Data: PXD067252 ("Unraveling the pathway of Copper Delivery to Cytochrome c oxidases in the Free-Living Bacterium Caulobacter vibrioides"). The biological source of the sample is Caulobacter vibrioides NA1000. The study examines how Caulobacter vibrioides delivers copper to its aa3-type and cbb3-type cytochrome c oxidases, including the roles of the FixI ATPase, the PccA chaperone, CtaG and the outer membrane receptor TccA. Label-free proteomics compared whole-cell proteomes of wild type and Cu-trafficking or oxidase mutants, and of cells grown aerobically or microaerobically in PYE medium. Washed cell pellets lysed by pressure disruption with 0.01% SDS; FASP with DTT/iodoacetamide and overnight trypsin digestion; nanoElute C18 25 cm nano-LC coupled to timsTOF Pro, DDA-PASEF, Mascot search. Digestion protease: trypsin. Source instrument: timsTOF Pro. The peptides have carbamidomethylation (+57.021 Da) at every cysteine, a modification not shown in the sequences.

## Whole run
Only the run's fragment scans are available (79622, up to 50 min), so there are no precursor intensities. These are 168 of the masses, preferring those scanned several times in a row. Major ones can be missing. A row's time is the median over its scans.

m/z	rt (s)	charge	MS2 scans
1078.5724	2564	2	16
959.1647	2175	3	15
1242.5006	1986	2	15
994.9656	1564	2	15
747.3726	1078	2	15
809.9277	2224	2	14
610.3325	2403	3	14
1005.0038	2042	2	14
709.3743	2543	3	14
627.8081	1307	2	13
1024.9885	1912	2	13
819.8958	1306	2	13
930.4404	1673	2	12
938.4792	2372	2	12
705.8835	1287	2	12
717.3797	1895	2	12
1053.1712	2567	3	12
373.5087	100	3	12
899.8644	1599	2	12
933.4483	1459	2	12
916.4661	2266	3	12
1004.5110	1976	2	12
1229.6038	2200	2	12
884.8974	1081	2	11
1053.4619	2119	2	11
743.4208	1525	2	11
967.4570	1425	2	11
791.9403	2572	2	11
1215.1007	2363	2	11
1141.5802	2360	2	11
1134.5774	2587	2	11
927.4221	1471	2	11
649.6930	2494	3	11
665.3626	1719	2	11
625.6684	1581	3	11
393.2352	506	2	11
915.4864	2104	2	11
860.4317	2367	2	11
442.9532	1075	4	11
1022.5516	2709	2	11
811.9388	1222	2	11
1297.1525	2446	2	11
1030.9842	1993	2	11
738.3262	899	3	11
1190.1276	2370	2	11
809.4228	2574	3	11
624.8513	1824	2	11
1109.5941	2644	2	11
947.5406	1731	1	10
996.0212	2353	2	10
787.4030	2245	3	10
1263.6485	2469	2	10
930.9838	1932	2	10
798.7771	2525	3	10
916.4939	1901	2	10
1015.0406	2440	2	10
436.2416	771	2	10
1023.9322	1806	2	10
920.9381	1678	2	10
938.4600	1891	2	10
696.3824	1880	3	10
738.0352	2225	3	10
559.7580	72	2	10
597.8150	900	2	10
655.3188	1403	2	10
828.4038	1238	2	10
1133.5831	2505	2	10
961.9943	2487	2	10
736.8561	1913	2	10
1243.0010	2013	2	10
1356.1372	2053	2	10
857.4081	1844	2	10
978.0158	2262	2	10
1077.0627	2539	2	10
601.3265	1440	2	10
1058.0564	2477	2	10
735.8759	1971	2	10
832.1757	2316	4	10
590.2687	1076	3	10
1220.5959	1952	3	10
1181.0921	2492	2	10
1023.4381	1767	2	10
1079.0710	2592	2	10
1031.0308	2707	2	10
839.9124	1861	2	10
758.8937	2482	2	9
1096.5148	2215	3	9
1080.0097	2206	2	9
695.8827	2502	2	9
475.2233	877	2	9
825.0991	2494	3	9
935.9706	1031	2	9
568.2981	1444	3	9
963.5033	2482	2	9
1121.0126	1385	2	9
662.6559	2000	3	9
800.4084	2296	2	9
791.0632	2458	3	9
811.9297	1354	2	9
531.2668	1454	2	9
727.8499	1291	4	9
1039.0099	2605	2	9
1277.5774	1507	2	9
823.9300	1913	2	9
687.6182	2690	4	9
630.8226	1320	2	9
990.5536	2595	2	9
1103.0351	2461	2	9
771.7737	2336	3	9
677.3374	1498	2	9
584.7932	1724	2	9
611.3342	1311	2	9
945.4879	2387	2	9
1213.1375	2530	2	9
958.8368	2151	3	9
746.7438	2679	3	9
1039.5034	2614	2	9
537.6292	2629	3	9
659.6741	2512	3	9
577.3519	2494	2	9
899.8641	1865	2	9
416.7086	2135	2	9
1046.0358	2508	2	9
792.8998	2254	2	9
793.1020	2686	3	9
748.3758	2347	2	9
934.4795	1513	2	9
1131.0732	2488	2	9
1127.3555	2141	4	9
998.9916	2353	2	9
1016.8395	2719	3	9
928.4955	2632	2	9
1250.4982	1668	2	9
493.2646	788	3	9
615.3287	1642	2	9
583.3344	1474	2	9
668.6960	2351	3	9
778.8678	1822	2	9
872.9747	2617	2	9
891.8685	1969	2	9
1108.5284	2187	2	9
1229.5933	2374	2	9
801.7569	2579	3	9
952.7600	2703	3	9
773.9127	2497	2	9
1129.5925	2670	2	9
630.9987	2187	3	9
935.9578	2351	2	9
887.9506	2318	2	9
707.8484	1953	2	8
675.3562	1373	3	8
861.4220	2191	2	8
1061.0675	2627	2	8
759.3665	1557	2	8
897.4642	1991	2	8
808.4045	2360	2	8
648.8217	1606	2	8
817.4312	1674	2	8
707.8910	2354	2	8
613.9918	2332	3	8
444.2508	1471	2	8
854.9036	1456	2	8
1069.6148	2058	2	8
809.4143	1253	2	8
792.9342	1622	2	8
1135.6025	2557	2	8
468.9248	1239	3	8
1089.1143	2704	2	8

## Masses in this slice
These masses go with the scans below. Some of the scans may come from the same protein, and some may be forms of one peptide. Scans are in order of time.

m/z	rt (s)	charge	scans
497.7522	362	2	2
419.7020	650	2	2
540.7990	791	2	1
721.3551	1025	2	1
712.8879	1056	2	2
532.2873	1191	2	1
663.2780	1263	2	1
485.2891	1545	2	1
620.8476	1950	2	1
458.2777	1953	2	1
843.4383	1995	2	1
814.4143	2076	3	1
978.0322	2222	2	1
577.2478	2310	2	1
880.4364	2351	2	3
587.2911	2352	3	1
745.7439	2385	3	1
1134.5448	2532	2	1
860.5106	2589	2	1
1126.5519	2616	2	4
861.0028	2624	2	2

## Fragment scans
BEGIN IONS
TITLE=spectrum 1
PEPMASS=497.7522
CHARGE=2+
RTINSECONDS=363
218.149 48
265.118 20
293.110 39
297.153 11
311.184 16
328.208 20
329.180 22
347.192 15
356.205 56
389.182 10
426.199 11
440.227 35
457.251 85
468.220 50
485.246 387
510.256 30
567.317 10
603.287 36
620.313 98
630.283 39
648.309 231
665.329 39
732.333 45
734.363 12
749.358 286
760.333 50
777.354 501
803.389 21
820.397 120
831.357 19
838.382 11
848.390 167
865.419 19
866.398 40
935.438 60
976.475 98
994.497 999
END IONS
Top candidate: RAQEYEAK [high, 99%]
Source protein: CarD-family transcriptional regulator (CCNA_00690, A0A0H3C7K7)
Ions assigned: 994.497 (p+), 777.354 (b6+), 485.246 (b4+), 749.358 (a6+), 648.309 (b5+), 848.390 (b7+), 820.397 (a7+), 620.313 (a5+), 457.251 (a4+), 356.205 (b3+), 468.220 (b4-NH3+), 760.333 (b6-NH3+), 218.149 (y2+), 510.256 (y4+), 329.180 (y3-H2O+), 328.208 (a3+), 831.357 (b7-NH3+), 347.192 (y3+), 389.182 (b6++)

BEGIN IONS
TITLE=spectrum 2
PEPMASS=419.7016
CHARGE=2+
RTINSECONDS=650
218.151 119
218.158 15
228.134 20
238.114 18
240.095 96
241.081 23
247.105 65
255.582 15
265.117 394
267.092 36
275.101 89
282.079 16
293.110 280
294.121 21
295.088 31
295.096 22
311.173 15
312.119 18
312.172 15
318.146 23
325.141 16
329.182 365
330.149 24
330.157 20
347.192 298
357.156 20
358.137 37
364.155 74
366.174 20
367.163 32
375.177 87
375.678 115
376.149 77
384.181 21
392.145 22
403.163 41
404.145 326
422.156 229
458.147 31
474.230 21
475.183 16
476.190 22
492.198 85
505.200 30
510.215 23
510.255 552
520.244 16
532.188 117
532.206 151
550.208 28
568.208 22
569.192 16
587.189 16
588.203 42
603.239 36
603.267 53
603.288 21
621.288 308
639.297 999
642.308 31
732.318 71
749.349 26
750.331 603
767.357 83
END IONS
Against scan 1, the neutral mass is about 156.10 Da lighter. Recurring here: that scan's y2+, y3+ and y4+.
Top candidate: AQEYEAK [high, 99%]
Source protein: CarD-family transcriptional regulator (CCNA_00690, A0A0H3C7K7)
Ions assigned: 639.297 (y5+), 750.331 (y6-NH3+), 510.255 (y4+), 265.117 (internal-EY-CO), 329.182 (y3-H2O+), 404.145 (internal-EYE-H2O), 621.288 (y5-H2O+), 347.192 (y3+), 293.110 (internal-EY), 422.156 (internal-EYE), 218.151 (y2+), 275.101 (internal-EY-H2O), 375.177 (y6-H2O++), 767.357 (y6+), 603.239 (b5-H2O+), 749.349 (y6-H2O+), 384.181 (y6++), 312.119 (b3-NH3+), 475.183 (b4-NH3+)

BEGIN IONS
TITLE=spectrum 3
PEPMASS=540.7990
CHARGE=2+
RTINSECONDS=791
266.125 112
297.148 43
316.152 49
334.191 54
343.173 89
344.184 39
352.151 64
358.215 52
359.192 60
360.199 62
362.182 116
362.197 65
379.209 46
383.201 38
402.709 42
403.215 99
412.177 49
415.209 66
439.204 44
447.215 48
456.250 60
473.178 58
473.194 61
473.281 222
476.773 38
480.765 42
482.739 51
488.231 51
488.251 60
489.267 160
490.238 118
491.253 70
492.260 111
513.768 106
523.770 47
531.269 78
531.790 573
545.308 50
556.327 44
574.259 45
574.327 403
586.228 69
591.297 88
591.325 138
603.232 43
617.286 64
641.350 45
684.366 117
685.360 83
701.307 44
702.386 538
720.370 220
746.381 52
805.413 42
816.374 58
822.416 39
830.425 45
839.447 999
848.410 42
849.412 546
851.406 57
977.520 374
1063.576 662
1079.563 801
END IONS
Top candidate: QIHQTIQGR [high, 99%]
Source protein: L-serine dehydratase (CCNA_03206, A0A0H3CB11)
Ions assigned: 839.447 (y7+), 531.790 (p-H2O++), 702.386 (y6+), 574.327 (y5+), 473.281 (y4+), 490.238 (b4-NH3+), 684.366 (y6-H2O+), 362.182 (b3-NH3+), 266.125 (internal-HQ), 343.173 (y3-NH3+), 591.297 (b5-NH3+), 685.360 (y6-NH3+), 360.199 (y3+), 456.250 (y4-NH3+), 379.209 (b3+), 556.327 (y5-H2O+), 822.416 (y7-NH3+), 476.773 (y8++)

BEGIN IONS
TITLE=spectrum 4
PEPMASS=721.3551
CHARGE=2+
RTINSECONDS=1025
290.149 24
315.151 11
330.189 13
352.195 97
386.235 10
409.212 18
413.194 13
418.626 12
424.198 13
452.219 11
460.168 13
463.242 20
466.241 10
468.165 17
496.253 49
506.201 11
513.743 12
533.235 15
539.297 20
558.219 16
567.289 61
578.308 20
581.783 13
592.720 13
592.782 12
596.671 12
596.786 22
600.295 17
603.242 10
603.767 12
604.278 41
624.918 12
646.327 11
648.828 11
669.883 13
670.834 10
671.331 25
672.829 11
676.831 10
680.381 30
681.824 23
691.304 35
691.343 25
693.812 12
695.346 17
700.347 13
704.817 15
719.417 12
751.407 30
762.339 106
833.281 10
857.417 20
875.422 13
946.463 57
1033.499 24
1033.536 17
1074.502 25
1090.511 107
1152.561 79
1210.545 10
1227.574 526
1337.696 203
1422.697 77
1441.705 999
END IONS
Top candidate: TLHGSAIASANEDR [high, 99%]
Source protein: Cell division protein FtsA (ftsA, A0A0H3C9K0)
Ions assigned: 1441.705 (p+), 1227.574 (y12+), 1090.511 (y11+), 762.339 (y7+), 352.195 (b3+), 1152.561 (b12+), 567.289 (b6+), 946.463 (y9+), 496.253 (b5+), 604.278 (y5+), 691.304 (y6+), 680.381 (b7+), 751.407 (b8+), 290.149 (y2+), 1033.499 (y10+), 539.297 (a6+), 857.417 (y8-H2O+), 409.212 (b4+), 533.235 (y4+), 875.422 (y8+), 670.834 (y13++), 1210.545 (y12-NH3+)

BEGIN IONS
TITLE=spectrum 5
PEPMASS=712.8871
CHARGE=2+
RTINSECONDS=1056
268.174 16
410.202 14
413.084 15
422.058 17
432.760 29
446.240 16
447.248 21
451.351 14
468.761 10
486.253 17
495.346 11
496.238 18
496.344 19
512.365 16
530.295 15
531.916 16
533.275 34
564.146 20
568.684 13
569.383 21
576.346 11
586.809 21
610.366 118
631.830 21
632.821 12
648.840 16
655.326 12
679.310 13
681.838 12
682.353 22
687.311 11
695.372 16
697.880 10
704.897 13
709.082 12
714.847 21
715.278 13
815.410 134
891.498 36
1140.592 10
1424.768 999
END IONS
Top candidate: KRPIDPNASPMAK [high, 99%]
Source protein: Cell division protein FtsA (ftsA, A0A0H3C9K0)
Ions assigned: 1424.768 (p+), 815.410 (y8+), 610.366 (b5+), 533.275 (y5+), 268.174 (b2-NH3+), 446.240 (y4+), 648.840 (y12++), 495.346 (b4+), 1140.592 (y11+)

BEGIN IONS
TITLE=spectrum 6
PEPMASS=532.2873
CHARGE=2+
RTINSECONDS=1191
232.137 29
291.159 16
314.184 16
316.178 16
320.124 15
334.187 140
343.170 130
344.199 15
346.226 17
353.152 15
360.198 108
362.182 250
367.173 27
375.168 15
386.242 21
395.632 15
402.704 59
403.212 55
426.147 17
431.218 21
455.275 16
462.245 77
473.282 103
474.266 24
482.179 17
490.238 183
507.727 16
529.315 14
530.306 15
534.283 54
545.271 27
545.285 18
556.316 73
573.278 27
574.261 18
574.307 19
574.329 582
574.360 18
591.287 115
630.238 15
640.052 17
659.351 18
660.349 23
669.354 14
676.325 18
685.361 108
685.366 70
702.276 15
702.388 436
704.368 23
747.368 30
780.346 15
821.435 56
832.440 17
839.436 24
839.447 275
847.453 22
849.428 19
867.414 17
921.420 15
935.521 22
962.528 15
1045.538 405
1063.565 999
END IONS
Relative to scan 3, this peptide measures about 17.02 Da lighter. Recurring here: that scan's y3+, y4+, y5+, y6+ and y7+. Moved by the same mass: scan 3's b3+ to 362.182.
Top candidate: [Gln->pyro-Glu]-QIHQTIQGR [high, 99%]
Source protein: L-serine dehydratase (CCNA_03206, A0A0H3CB11)
Ions assigned: 1063.565 (p+), 574.329 (y5+), 702.388 (y6+), 839.447 (y7+), 362.182 (b3+), 490.238 (b4+), 334.187 (a3+), 343.170 (y3-NH3+), 591.287 (b5+), 360.198 (y3+), 685.361 (y6-NH3+), 473.282 (y4+), 462.245 (a4+), 556.316 (y5-H2O+), 821.435 (y7-H2O+), 232.137 (y2+), 367.173 (internal-HQT), 573.278 (b5-H2O+), 704.368 (b6+), 574.261 (b5-NH3+)

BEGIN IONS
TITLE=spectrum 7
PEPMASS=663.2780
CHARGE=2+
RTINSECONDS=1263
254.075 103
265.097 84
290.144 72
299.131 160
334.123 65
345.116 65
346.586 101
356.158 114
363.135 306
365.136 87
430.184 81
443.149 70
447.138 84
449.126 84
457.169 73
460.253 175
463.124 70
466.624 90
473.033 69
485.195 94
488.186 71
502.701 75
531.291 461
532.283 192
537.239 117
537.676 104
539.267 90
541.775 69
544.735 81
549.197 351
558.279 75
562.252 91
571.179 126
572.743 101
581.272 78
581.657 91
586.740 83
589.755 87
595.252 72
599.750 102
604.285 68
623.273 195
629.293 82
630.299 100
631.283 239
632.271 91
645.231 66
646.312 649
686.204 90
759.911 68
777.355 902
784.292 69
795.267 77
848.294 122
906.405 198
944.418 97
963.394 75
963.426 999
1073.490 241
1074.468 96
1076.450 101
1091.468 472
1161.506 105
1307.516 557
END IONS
Top candidate: M[Oxidation]SQGEMDAGLDR [high, 99%]
Source protein: L-serine dehydratase (CCNA_03206, A0A0H3CB11)
Ions assigned: 963.426 (y9+), 777.355 (y7+), 646.312 (y6+), 1091.468 (y10+), 531.291 (y5+), 549.197 (b5+), 363.135 (b3+), 631.283 (p-CH4SO++), 906.405 (y8+), 460.253 (y4+), 848.294 (b8-H2O+), 537.239 (y10-H2O++), 356.158 (b4-CH4SO+), 1161.506 (y11-NH3+), 1074.468 (y10-NH3+), 589.755 (y11++), 629.293 (y6-NH3+), 795.267 (b7+), 290.144 (y2+), 345.116 (b3-H2O+)

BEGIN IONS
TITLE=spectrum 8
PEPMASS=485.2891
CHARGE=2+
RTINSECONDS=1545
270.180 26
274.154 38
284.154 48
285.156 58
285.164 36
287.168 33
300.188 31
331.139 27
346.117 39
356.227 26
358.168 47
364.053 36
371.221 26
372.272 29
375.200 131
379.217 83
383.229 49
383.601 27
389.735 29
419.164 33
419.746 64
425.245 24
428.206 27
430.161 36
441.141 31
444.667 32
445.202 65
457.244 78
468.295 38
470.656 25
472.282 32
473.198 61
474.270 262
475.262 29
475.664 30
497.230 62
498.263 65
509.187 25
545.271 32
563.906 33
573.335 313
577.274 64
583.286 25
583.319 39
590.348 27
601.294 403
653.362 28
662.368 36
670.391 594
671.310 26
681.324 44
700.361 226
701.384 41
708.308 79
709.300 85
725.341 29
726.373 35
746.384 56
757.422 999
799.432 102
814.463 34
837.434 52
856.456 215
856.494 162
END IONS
Top candidate: IVSPVVAER [high, 99%]
Source protein: HemY domain membrane protein (CCNA_00073, A0A0H3C3P8)
Ions assigned: 757.422 (y7+), 670.391 (y6+), 573.335 (y5+), 474.270 (y4+), 856.494 (y8+), 375.200 (y3+), 379.217 (y7++), 457.244 (y4-NH3+), 419.746 (y8-H2O++), 383.229 (internal-VSPV), 358.168 (y3-NH3+), 287.168 (y5++), 300.188 (b3+), 653.362 (y6-NH3+), 270.180 (internal-VVA)

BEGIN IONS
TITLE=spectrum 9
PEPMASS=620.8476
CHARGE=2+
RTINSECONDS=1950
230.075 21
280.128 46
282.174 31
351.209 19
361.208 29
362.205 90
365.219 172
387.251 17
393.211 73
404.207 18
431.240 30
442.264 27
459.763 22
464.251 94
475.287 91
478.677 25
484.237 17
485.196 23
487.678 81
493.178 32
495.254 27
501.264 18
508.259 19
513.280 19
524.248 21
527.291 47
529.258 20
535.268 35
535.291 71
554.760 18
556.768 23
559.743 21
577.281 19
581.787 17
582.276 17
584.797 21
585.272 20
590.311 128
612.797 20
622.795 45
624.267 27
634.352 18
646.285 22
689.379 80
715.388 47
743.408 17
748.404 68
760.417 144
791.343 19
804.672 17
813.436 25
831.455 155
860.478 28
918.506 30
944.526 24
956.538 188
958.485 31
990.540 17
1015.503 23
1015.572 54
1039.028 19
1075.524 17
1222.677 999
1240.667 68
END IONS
Top candidate: QPAIAAVDLGASK [high, 99%]
Source protein: Cell division protein FtsA (ftsA, A0A0H3C9K0)
Ions assigned: 831.455 (y9+), 760.417 (y8+), 590.311 (y6+), 464.251 (b5-NH3+), 475.287 (y5+), 362.205 (y4+), 689.379 (y7+), 393.211 (b4-NH3+), 535.291 (b6-NH3+), 748.404 (b8-H2O+), 1015.572 (y11+), 280.128 (b3-NH3+), 918.506 (b10-H2O+), 813.436 (y9-H2O+), 944.526 (y10+), 634.352 (b7-NH3+)

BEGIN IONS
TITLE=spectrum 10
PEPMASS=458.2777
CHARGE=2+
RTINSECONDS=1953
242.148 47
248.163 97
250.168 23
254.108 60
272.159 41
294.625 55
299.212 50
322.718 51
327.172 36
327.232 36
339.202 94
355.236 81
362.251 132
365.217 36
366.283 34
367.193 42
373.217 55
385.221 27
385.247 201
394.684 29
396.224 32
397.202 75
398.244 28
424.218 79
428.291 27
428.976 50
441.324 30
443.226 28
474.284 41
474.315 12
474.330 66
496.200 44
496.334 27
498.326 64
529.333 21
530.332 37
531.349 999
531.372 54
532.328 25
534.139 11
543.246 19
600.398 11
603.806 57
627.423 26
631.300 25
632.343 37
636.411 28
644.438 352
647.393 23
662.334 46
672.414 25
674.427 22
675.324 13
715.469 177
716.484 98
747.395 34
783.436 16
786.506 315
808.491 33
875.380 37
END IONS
Top candidate: EAAIGILTK [high, 99%]
Source protein: CarD-family transcriptional regulator (CCNA_00690, A0A0H3C7K7)
Ions assigned: 531.349 (y5+), 644.438 (y6+), 786.506 (y8+), 385.247 (y8-NH3++), 715.469 (y7+), 248.163 (y2+), 355.236 (internal-AIGI), 424.218 (b5-H2O+), 474.330 (y4+), 322.718 (y6++), 242.148 (internal-AIG), 367.193 (b4-H2O+)

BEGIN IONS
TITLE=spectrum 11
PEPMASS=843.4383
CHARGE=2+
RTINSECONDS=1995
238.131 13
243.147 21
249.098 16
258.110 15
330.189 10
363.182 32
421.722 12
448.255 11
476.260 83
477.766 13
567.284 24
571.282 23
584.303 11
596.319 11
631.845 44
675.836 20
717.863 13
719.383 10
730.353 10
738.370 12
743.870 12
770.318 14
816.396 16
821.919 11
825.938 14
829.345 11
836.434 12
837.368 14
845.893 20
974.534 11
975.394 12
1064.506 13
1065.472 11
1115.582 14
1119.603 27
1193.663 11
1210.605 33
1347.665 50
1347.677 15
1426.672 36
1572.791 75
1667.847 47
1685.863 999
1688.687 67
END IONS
Top candidate: LPQHPNALTFAAYDK [fairly high, 90%]
Source protein: L-serine dehydratase (CCNA_03206, A0A0H3CB11)
Ions assigned: 1685.863 (p+), 476.260 (b4+), 1572.791 (y14+), 1347.665 (y12+), 1210.605 (y11+), 1119.603 (b10+), 567.284 (y5+), 477.766 (b9-H2O++), 738.370 (y13++)

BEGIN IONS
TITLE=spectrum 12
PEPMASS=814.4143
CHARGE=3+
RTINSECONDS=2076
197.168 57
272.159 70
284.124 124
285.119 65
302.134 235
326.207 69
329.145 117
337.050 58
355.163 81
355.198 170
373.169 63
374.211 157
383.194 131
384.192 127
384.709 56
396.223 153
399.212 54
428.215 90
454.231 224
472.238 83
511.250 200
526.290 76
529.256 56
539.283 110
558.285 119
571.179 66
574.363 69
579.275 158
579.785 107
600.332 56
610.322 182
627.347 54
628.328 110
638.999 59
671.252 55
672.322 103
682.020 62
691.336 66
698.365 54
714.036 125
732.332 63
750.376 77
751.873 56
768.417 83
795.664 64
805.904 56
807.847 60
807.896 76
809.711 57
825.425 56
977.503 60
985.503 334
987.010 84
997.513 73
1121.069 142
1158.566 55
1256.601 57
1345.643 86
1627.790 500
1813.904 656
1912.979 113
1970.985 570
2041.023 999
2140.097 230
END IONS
Top candidate: AETVAGVSVQGVSVCTAGGQLASHR [high, 98%]
Source protein: Cell division protein FtsA (ftsA, A0A0H3C9K0)
Ions assigned: 2041.023 (y21+), 1813.904 (y18+), 1627.790 (y16+), 985.503 (y20++), 302.134 (b3+), 2140.097 (y22+), 454.231 (b5-H2O+), 511.250 (b6-H2O+), 610.322 (b7-H2O+), 579.275 (y11++), 1121.069 (y23++), 383.194 (b4-H2O+), 714.036 (y22+++), 284.124 (b3-H2O+), 1912.979 (y19+), 628.328 (b7+), 672.322 (y13++), 472.238 (b5+), 768.417 (y7+), 750.376 (y15++), 997.513 (y10+), 272.159 (internal-TVA), 1256.601 (y12+), 384.709 (y7++), 529.256 (b6+), 600.332 (a7+), 805.904 (y16-NH3++), 825.425 (y8+), 399.212 (y3+)

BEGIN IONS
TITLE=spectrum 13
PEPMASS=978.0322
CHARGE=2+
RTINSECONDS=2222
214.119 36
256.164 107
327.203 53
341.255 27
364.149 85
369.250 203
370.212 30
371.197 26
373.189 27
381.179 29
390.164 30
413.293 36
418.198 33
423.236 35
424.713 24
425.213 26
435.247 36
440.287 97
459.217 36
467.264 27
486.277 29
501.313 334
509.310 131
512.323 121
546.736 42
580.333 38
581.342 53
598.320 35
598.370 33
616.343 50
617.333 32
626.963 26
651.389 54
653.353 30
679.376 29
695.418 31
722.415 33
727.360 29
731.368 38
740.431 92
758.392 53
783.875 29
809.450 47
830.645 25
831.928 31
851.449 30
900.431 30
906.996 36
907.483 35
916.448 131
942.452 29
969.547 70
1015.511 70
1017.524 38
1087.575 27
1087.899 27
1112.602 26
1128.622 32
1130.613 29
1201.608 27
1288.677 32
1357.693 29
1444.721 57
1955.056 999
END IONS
Top candidate: AALLAASAASLVNADDPKTR [high, 99%]
Source protein: HemY domain membrane protein (CCNA_00073, A0A0H3C3P8)
Ions assigned: 1955.056 (p+), 501.313 (y4+), 369.250 (b4+), 916.448 (y8+), 256.164 (b3+), 440.287 (b5+), 740.431 (b9+), 1015.511 (y9+), 651.389 (b8-H2O+), 327.203 (internal-LVN), 758.392 (y15++), 616.343 (y5+), 809.450 (b10-H2O+), 731.368 (y6+), 906.996 (y18++), 722.415 (b9-H2O+), 831.928 (b18-NH3++), 1357.693 (y13+), 341.255 (a4+)

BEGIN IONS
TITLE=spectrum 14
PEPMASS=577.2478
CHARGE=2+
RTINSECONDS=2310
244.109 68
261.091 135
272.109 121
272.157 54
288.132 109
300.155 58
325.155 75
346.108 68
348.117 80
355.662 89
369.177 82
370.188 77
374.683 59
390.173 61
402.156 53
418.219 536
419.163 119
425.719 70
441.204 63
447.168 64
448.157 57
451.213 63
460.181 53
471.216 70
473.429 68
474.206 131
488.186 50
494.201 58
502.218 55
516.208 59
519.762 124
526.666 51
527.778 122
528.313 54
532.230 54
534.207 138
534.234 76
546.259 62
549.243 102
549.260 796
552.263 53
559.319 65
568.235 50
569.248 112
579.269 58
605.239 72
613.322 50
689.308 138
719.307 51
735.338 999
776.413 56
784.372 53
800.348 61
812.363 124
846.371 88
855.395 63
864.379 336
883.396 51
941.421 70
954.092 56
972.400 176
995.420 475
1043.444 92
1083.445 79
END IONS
Top candidate: ASMEWMGWR [high, 99%]
Source protein: HemY domain membrane protein (CCNA_00073, A0A0H3C3P8)
Ions assigned: 735.338 (y5+), 549.260 (y4+), 418.219 (y3+), 995.420 (y7+), 864.379 (y6+), 261.091 (internal-ME), 272.109 (b3-H2O+), 419.163 (b4+), 846.371 (y6-H2O+), 605.239 (b5+), 244.109 (internal-GW), 447.168 (internal-MEW), 532.230 (y4-NH3+)

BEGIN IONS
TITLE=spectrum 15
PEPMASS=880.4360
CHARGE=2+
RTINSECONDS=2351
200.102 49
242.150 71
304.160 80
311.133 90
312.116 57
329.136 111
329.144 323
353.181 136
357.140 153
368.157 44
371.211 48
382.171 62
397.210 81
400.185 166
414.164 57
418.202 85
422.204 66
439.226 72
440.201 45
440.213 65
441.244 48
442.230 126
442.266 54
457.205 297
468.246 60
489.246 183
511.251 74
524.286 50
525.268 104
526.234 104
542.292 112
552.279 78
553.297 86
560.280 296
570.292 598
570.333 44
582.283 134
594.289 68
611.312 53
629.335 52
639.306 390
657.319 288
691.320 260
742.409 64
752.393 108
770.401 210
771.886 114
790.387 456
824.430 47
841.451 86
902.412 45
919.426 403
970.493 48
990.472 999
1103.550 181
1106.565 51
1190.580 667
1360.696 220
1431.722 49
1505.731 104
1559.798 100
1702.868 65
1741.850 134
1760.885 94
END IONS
Top candidate: AEQAGLSIAEVMAANER [high, 99%]
Source protein: L-serine dehydratase (CCNA_03206, A0A0H3CB11)
Ions assigned: 990.472 (y9+), 1190.580 (y11+), 570.292 (b6+), 790.387 (y7+), 919.426 (y8+), 639.306 (b7-H2O+), 329.144 (b3+), 457.205 (b5+), 560.280 (y5+), 657.319 (b7+), 691.320 (y6+), 1360.696 (y13+), 770.401 (b8+), 489.246 (y4+), 1103.550 (y10+), 400.185 (b4+), 771.886 (y15-NH3++), 542.292 (a6+), 752.393 (b8-H2O+), 1559.798 (y15+), 311.133 (b3-H2O+), 841.451 (b9+), 418.202 (y3+), 304.160 (y2+), 552.279 (y10++), 242.150 (internal-AGL), 742.409 (a8+), 382.171 (b4-H2O+), 312.116 (b3-NH3+), 200.102 (internal-QA), 1431.722 (y14+), 970.493 (b10+), 824.430 (b9-NH3+), 902.412 (y8-NH3+)

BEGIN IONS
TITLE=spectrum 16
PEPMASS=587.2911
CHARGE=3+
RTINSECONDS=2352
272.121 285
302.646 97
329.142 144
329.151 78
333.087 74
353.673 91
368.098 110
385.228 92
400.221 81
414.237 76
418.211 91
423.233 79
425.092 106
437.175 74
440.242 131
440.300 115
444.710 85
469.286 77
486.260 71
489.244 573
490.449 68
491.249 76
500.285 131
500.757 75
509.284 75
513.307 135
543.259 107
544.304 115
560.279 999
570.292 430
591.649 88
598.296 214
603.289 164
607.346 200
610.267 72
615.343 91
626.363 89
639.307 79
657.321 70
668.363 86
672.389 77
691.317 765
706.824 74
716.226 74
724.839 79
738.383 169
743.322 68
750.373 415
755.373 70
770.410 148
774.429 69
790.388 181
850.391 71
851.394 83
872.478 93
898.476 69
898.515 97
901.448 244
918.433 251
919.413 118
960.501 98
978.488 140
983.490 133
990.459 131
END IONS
Same neutral mass as scan 15, in a different charge state and at about the same time. Recurring here: scan 15's b8+, y3+, y4+, y5+, y6+, y7+, y8+ and y9+.
Top candidate: AEQAGLSIAEVMAANER [high, 99%]
Source protein: L-serine dehydratase (CCNA_03206, A0A0H3CB11)
Ions assigned: 560.279 (y5+), 691.317 (y6+), 489.244 (y4+), 570.292 (b6+), 790.388 (y7+), 770.410 (b8+), 329.142 (b3+), 990.459 (y9+), 919.413 (y8+), 543.259 (y5-NH3+), 418.211 (y3+), 639.307 (b7-H2O+), 657.321 (b7+)

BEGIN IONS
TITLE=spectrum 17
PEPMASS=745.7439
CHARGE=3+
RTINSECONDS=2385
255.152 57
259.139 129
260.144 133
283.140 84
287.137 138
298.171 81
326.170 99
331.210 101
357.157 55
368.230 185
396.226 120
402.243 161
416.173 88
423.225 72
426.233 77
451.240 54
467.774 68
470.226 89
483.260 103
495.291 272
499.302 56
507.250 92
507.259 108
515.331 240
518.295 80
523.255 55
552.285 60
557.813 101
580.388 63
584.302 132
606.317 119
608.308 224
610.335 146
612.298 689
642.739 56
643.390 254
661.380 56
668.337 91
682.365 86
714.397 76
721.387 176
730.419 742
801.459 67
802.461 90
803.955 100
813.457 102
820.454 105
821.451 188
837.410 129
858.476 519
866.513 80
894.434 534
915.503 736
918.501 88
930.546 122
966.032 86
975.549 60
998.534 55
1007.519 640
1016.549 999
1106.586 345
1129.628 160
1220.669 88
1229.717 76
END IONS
Top candidate: ASGAPVEPGAGIVLTGGASQLAGVR [high, 99%]
Source protein: Cell division protein FtsA (ftsA, A0A0H3C9K0)
Ions assigned: 1016.549 (y11+), 730.419 (y7+), 915.503 (y10+), 612.298 (b7+), 1007.519 (b12+), 894.434 (b11+), 858.476 (y9+), 1106.586 (b13+), 495.291 (internal-PGAGIV), 643.390 (y6+), 515.331 (y5+), 402.243 (y4+), 1129.628 (y12+), 287.137 (b4+), 584.302 (a7+), 259.139 (a4+), 837.410 (b10+), 396.226 (internal-PGAGI), 483.260 (b6+), 331.210 (y3+), 803.955 (y18-NH3++), 326.170 (internal-PVE), 966.032 (y21-H2O++), 283.140 (internal-PGAG), 423.225 (internal-PVEP), 801.459 (y8+), 998.534 (y11-H2O+)

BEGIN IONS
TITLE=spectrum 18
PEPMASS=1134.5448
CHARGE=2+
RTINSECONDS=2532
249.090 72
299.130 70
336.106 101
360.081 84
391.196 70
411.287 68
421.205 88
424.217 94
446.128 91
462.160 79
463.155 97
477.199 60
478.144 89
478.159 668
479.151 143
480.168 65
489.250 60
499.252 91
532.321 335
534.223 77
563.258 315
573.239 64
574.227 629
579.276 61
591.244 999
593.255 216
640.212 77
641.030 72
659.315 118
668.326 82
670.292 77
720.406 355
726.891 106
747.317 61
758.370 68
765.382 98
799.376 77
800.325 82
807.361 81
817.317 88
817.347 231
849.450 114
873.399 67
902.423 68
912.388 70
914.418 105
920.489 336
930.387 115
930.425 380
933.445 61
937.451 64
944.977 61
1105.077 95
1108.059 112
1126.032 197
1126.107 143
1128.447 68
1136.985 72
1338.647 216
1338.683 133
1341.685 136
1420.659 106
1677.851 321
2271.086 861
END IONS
Top candidate: TM[Oxidation]NDLPELPSAYAESTPFIR [fairly high, 90%]
Source protein: HemY domain membrane protein (CCNA_00073, A0A0H3C3P8)
Ions assigned: 591.244 (b5+), 478.159 (b4+), 574.227 (b5-NH3+), 930.425 (b8+), 720.406 (y6+), 920.489 (y8+), 532.321 (y4+), 1677.851 (y15+), 817.347 (b7+), 1126.032 (p-NH3++), 1338.683 (y12+), 849.450 (y7+), 800.325 (b7-NH3+), 670.292 (b6-H2O+), 249.090 (b2+), 573.239 (b5-H2O+), 944.977 (y17-NH3++)

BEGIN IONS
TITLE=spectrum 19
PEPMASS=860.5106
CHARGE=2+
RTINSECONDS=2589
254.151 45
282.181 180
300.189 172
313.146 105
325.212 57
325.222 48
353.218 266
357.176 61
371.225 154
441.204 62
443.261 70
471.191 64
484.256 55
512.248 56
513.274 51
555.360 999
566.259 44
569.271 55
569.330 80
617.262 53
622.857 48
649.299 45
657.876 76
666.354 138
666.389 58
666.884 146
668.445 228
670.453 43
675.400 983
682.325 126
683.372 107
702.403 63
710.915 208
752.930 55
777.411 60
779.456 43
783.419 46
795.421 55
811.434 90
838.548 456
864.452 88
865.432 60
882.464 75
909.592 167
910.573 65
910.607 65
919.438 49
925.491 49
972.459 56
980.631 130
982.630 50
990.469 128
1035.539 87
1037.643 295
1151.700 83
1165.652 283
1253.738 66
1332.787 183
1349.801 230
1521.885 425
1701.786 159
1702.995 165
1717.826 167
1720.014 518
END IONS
Top candidate: VVTAPTNGAAGLIPAVLR [high, 99%]
Source protein: L-serine dehydratase (CCNA_03206, A0A0H3CB11)
Ions assigned: 555.360 (y5+), 675.400 (y14++), 1720.014 (p+), 838.548 (y8+), 1521.885 (y16+), 1037.643 (y11+), 1165.652 (b13+), 353.218 (b4-H2O+), 1349.801 (y14+), 668.445 (y6+), 710.915 (y15++), 1332.787 (y14-NH3+), 282.181 (b3-H2O+), 300.189 (b3+), 909.592 (y9+), 371.225 (b4+), 666.884 (y14-NH3++), 666.354 (b7-NH3+), 980.631 (y10+), 683.372 (b7+), 811.434 (b9+), 864.452 (b10-H2O+), 1035.539 (b12-NH3+), 1151.700 (y12+), 569.330 (b6+), 882.464 (b10+), 702.403 (y15-NH3++), 865.432 (b10-NH3+), 666.389 (y14-H2O++), 512.248 (internal-PTNGAA), 752.930 (y16-NH3++)
Probably co-isolated: QDLMELAGNVMENAGK/2 at m/z 860.41, with 357.176 (b3+), 617.262 (b5+), 649.299 (y6+), 990.469 (y10+)

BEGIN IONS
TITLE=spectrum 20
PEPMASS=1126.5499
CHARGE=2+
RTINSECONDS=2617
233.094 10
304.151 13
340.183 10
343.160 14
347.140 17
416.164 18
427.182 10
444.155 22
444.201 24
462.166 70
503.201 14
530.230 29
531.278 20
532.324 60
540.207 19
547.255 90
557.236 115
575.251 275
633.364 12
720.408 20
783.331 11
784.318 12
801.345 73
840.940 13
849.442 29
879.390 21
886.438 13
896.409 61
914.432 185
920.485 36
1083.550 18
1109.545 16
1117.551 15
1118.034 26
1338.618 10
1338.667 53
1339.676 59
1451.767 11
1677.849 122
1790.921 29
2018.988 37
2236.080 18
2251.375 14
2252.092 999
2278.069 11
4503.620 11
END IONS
Relative to scan 18, this peptide measures about 15.99 Da lighter. Shared peaks include scan 18's y4+, y6+, y7+, y8+, y12+ and y15+. Shifted by that mass: scan 18's b2+ to 233.094, b4+ to 462.166, b5+ to 575.251, b7+ to 801.345, b8+ to 914.432.
Top candidate: TMNDLPELPSAYAESTPFIR [high, 99%]
Source protein: HemY domain membrane protein (CCNA_00073, A0A0H3C3P8)
Ions assigned: 2252.092 (p+), 575.251 (b5+), 914.432 (b8+), 1677.849 (y15+), 557.236 (b5-H2O+), 547.255 (a5+), 801.345 (b7+), 462.166 (b4+), 896.409 (b8-H2O+), 532.324 (y4+), 1339.676 (y12+ isotope), 1338.667 (y12+), 920.485 (y8+), 849.442 (y7+), 1790.921 (y16+), 1118.034 (p-NH3++), 444.155 (b4-H2O+), 720.408 (y6+), 1083.550 (y9+), 347.140 (b3+), 1117.551 (p-H2O++), 343.160 (internal-NDL), 886.438 (a8+), 784.318 (b7-NH3+), 633.364 (y5+), 1451.767 (y13+), 783.331 (b7-H2O+), 233.094 (b2+)

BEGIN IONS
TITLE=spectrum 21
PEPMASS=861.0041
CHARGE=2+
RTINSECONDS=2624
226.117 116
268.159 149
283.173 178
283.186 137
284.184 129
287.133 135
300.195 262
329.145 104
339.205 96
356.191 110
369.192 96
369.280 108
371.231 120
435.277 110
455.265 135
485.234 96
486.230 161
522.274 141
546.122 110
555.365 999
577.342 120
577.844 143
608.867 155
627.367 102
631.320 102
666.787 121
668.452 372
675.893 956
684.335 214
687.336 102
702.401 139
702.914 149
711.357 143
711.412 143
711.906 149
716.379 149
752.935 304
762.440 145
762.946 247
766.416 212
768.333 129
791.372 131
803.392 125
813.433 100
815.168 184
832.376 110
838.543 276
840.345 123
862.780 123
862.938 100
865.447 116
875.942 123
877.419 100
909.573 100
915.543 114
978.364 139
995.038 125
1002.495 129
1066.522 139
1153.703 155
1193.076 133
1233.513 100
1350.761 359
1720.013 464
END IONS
Relative to scan 19, the neutral mass is about 0.99 Da heavier. The peaks in common include that scan's b3+, b4+, y5+, y6+, y8+ and y9+. Shifted by that mass, divided by the ion's charge: scan 19's y14+ to 1350.761, y14++ to 675.893, y15++ to 711.412.
Top candidate: VVTAPTN[Deamidated]GAAGLIPAVLR [medium, 70%]
Source protein: L-serine dehydratase (CCNA_03206, A0A0H3CB11), if the peptide is right
Ions assigned: 555.365 (y5+), 675.893 (y14++), 668.452 (y6+), 1350.761 (y14+), 752.935 (y16-H2O++), 838.543 (y8+), 300.195 (b3+), 711.412 (y15++), 702.401 (y15-H2O++), 371.231 (b4+), 865.447 (b10-H2O+), 627.367 (y13++), 909.573 (y9+)

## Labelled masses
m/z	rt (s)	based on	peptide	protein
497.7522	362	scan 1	RAQEYEAK	CarD-family transcriptional regulator (A0A0H3C7K7)
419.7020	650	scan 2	AQEYEAK	CarD-family transcriptional regulator (A0A0H3C7K7)
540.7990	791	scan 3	QIHQTIQGR	L-serine dehydratase (A0A0H3CB11)
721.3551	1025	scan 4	TLHGSAIASANEDR	ftsA
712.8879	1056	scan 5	KRPIDPNASPMAK	ftsA
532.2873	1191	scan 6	[Gln->pyro-Glu]-QIHQTIQGR	L-serine dehydratase (A0A0H3CB11)
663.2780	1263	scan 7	M[Oxidation]SQGEMDAGLDR	L-serine dehydratase (A0A0H3CB11)
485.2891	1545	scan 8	IVSPVVAER	HemY domain membrane protein (A0A0H3C3P8)
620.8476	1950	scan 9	QPAIAAVDLGASK	ftsA
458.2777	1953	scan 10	EAAIGILTK	CarD-family transcriptional regulator (A0A0H3C7K7)
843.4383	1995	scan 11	LPQHPNALTFAAYDK	L-serine dehydratase (A0A0H3CB11)
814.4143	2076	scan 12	AETVAGVSVQGVSVCTAGGQLASHR	ftsA
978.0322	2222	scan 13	AALLAASAASLVNADDPKTR	HemY domain membrane protein (A0A0H3C3P8)
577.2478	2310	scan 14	ASMEWMGWR	HemY domain membrane protein (A0A0H3C3P8)
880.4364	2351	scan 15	AEQAGLSIAEVMAANER	L-serine dehydratase (A0A0H3CB11)
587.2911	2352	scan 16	AEQAGLSIAEVMAANER	L-serine dehydratase (A0A0H3CB11)
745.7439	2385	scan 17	ASGAPVEPGAGIVLTGGASQLAGVR	ftsA
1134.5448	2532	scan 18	TM[Oxidation]NDLPELPSAYAESTPFIR	HemY domain membrane protein (A0A0H3C3P8)
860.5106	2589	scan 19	VVTAPTNGAAGLIPAVLR	L-serine dehydratase (A0A0H3CB11)
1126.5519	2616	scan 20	TMNDLPELPSAYAESTPFIR	HemY domain membrane protein (A0A0H3C3P8)
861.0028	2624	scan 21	VVTAPTN[Deamidated]GAAGLIPAVLR (uncertain)	L-serine dehydratase (A0A0H3CB11), if the peptide is right

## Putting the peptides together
- Scans 1, 2 and 10: 3 peptides of CarD-family transcriptional regulator (CCNA_00690, A0A0H3C7K7). These scans cover residues 93-100 and 153-161 of its 167 residues.
- Scans 3, 6, 7, 11, 15, 16 and 19: 5 peptides of L-serine dehydratase (CCNA_03206, A0A0H3CB11). These scans cover residues 121-135, 185-201, 204-215, 246-254 and 286-303 of its 462 residues. Scan 21 may belong here too.
- Scans 4, 5, 9, 12 and 17: 5 peptides of Cell division protein FtsA (ftsA, A0A0H3C9K0). These scans cover residues 21-33, 86-110, 277-290, 335-359 and 420-432 of its 441 residues.
- Scans 8, 13, 14, 18 and 20: 4 peptides of HemY domain membrane protein (CCNA_00073, A0A0H3C3P8). These scans cover residues 28-36, 218-226, 229-248 and 441-460 of its 511 residues.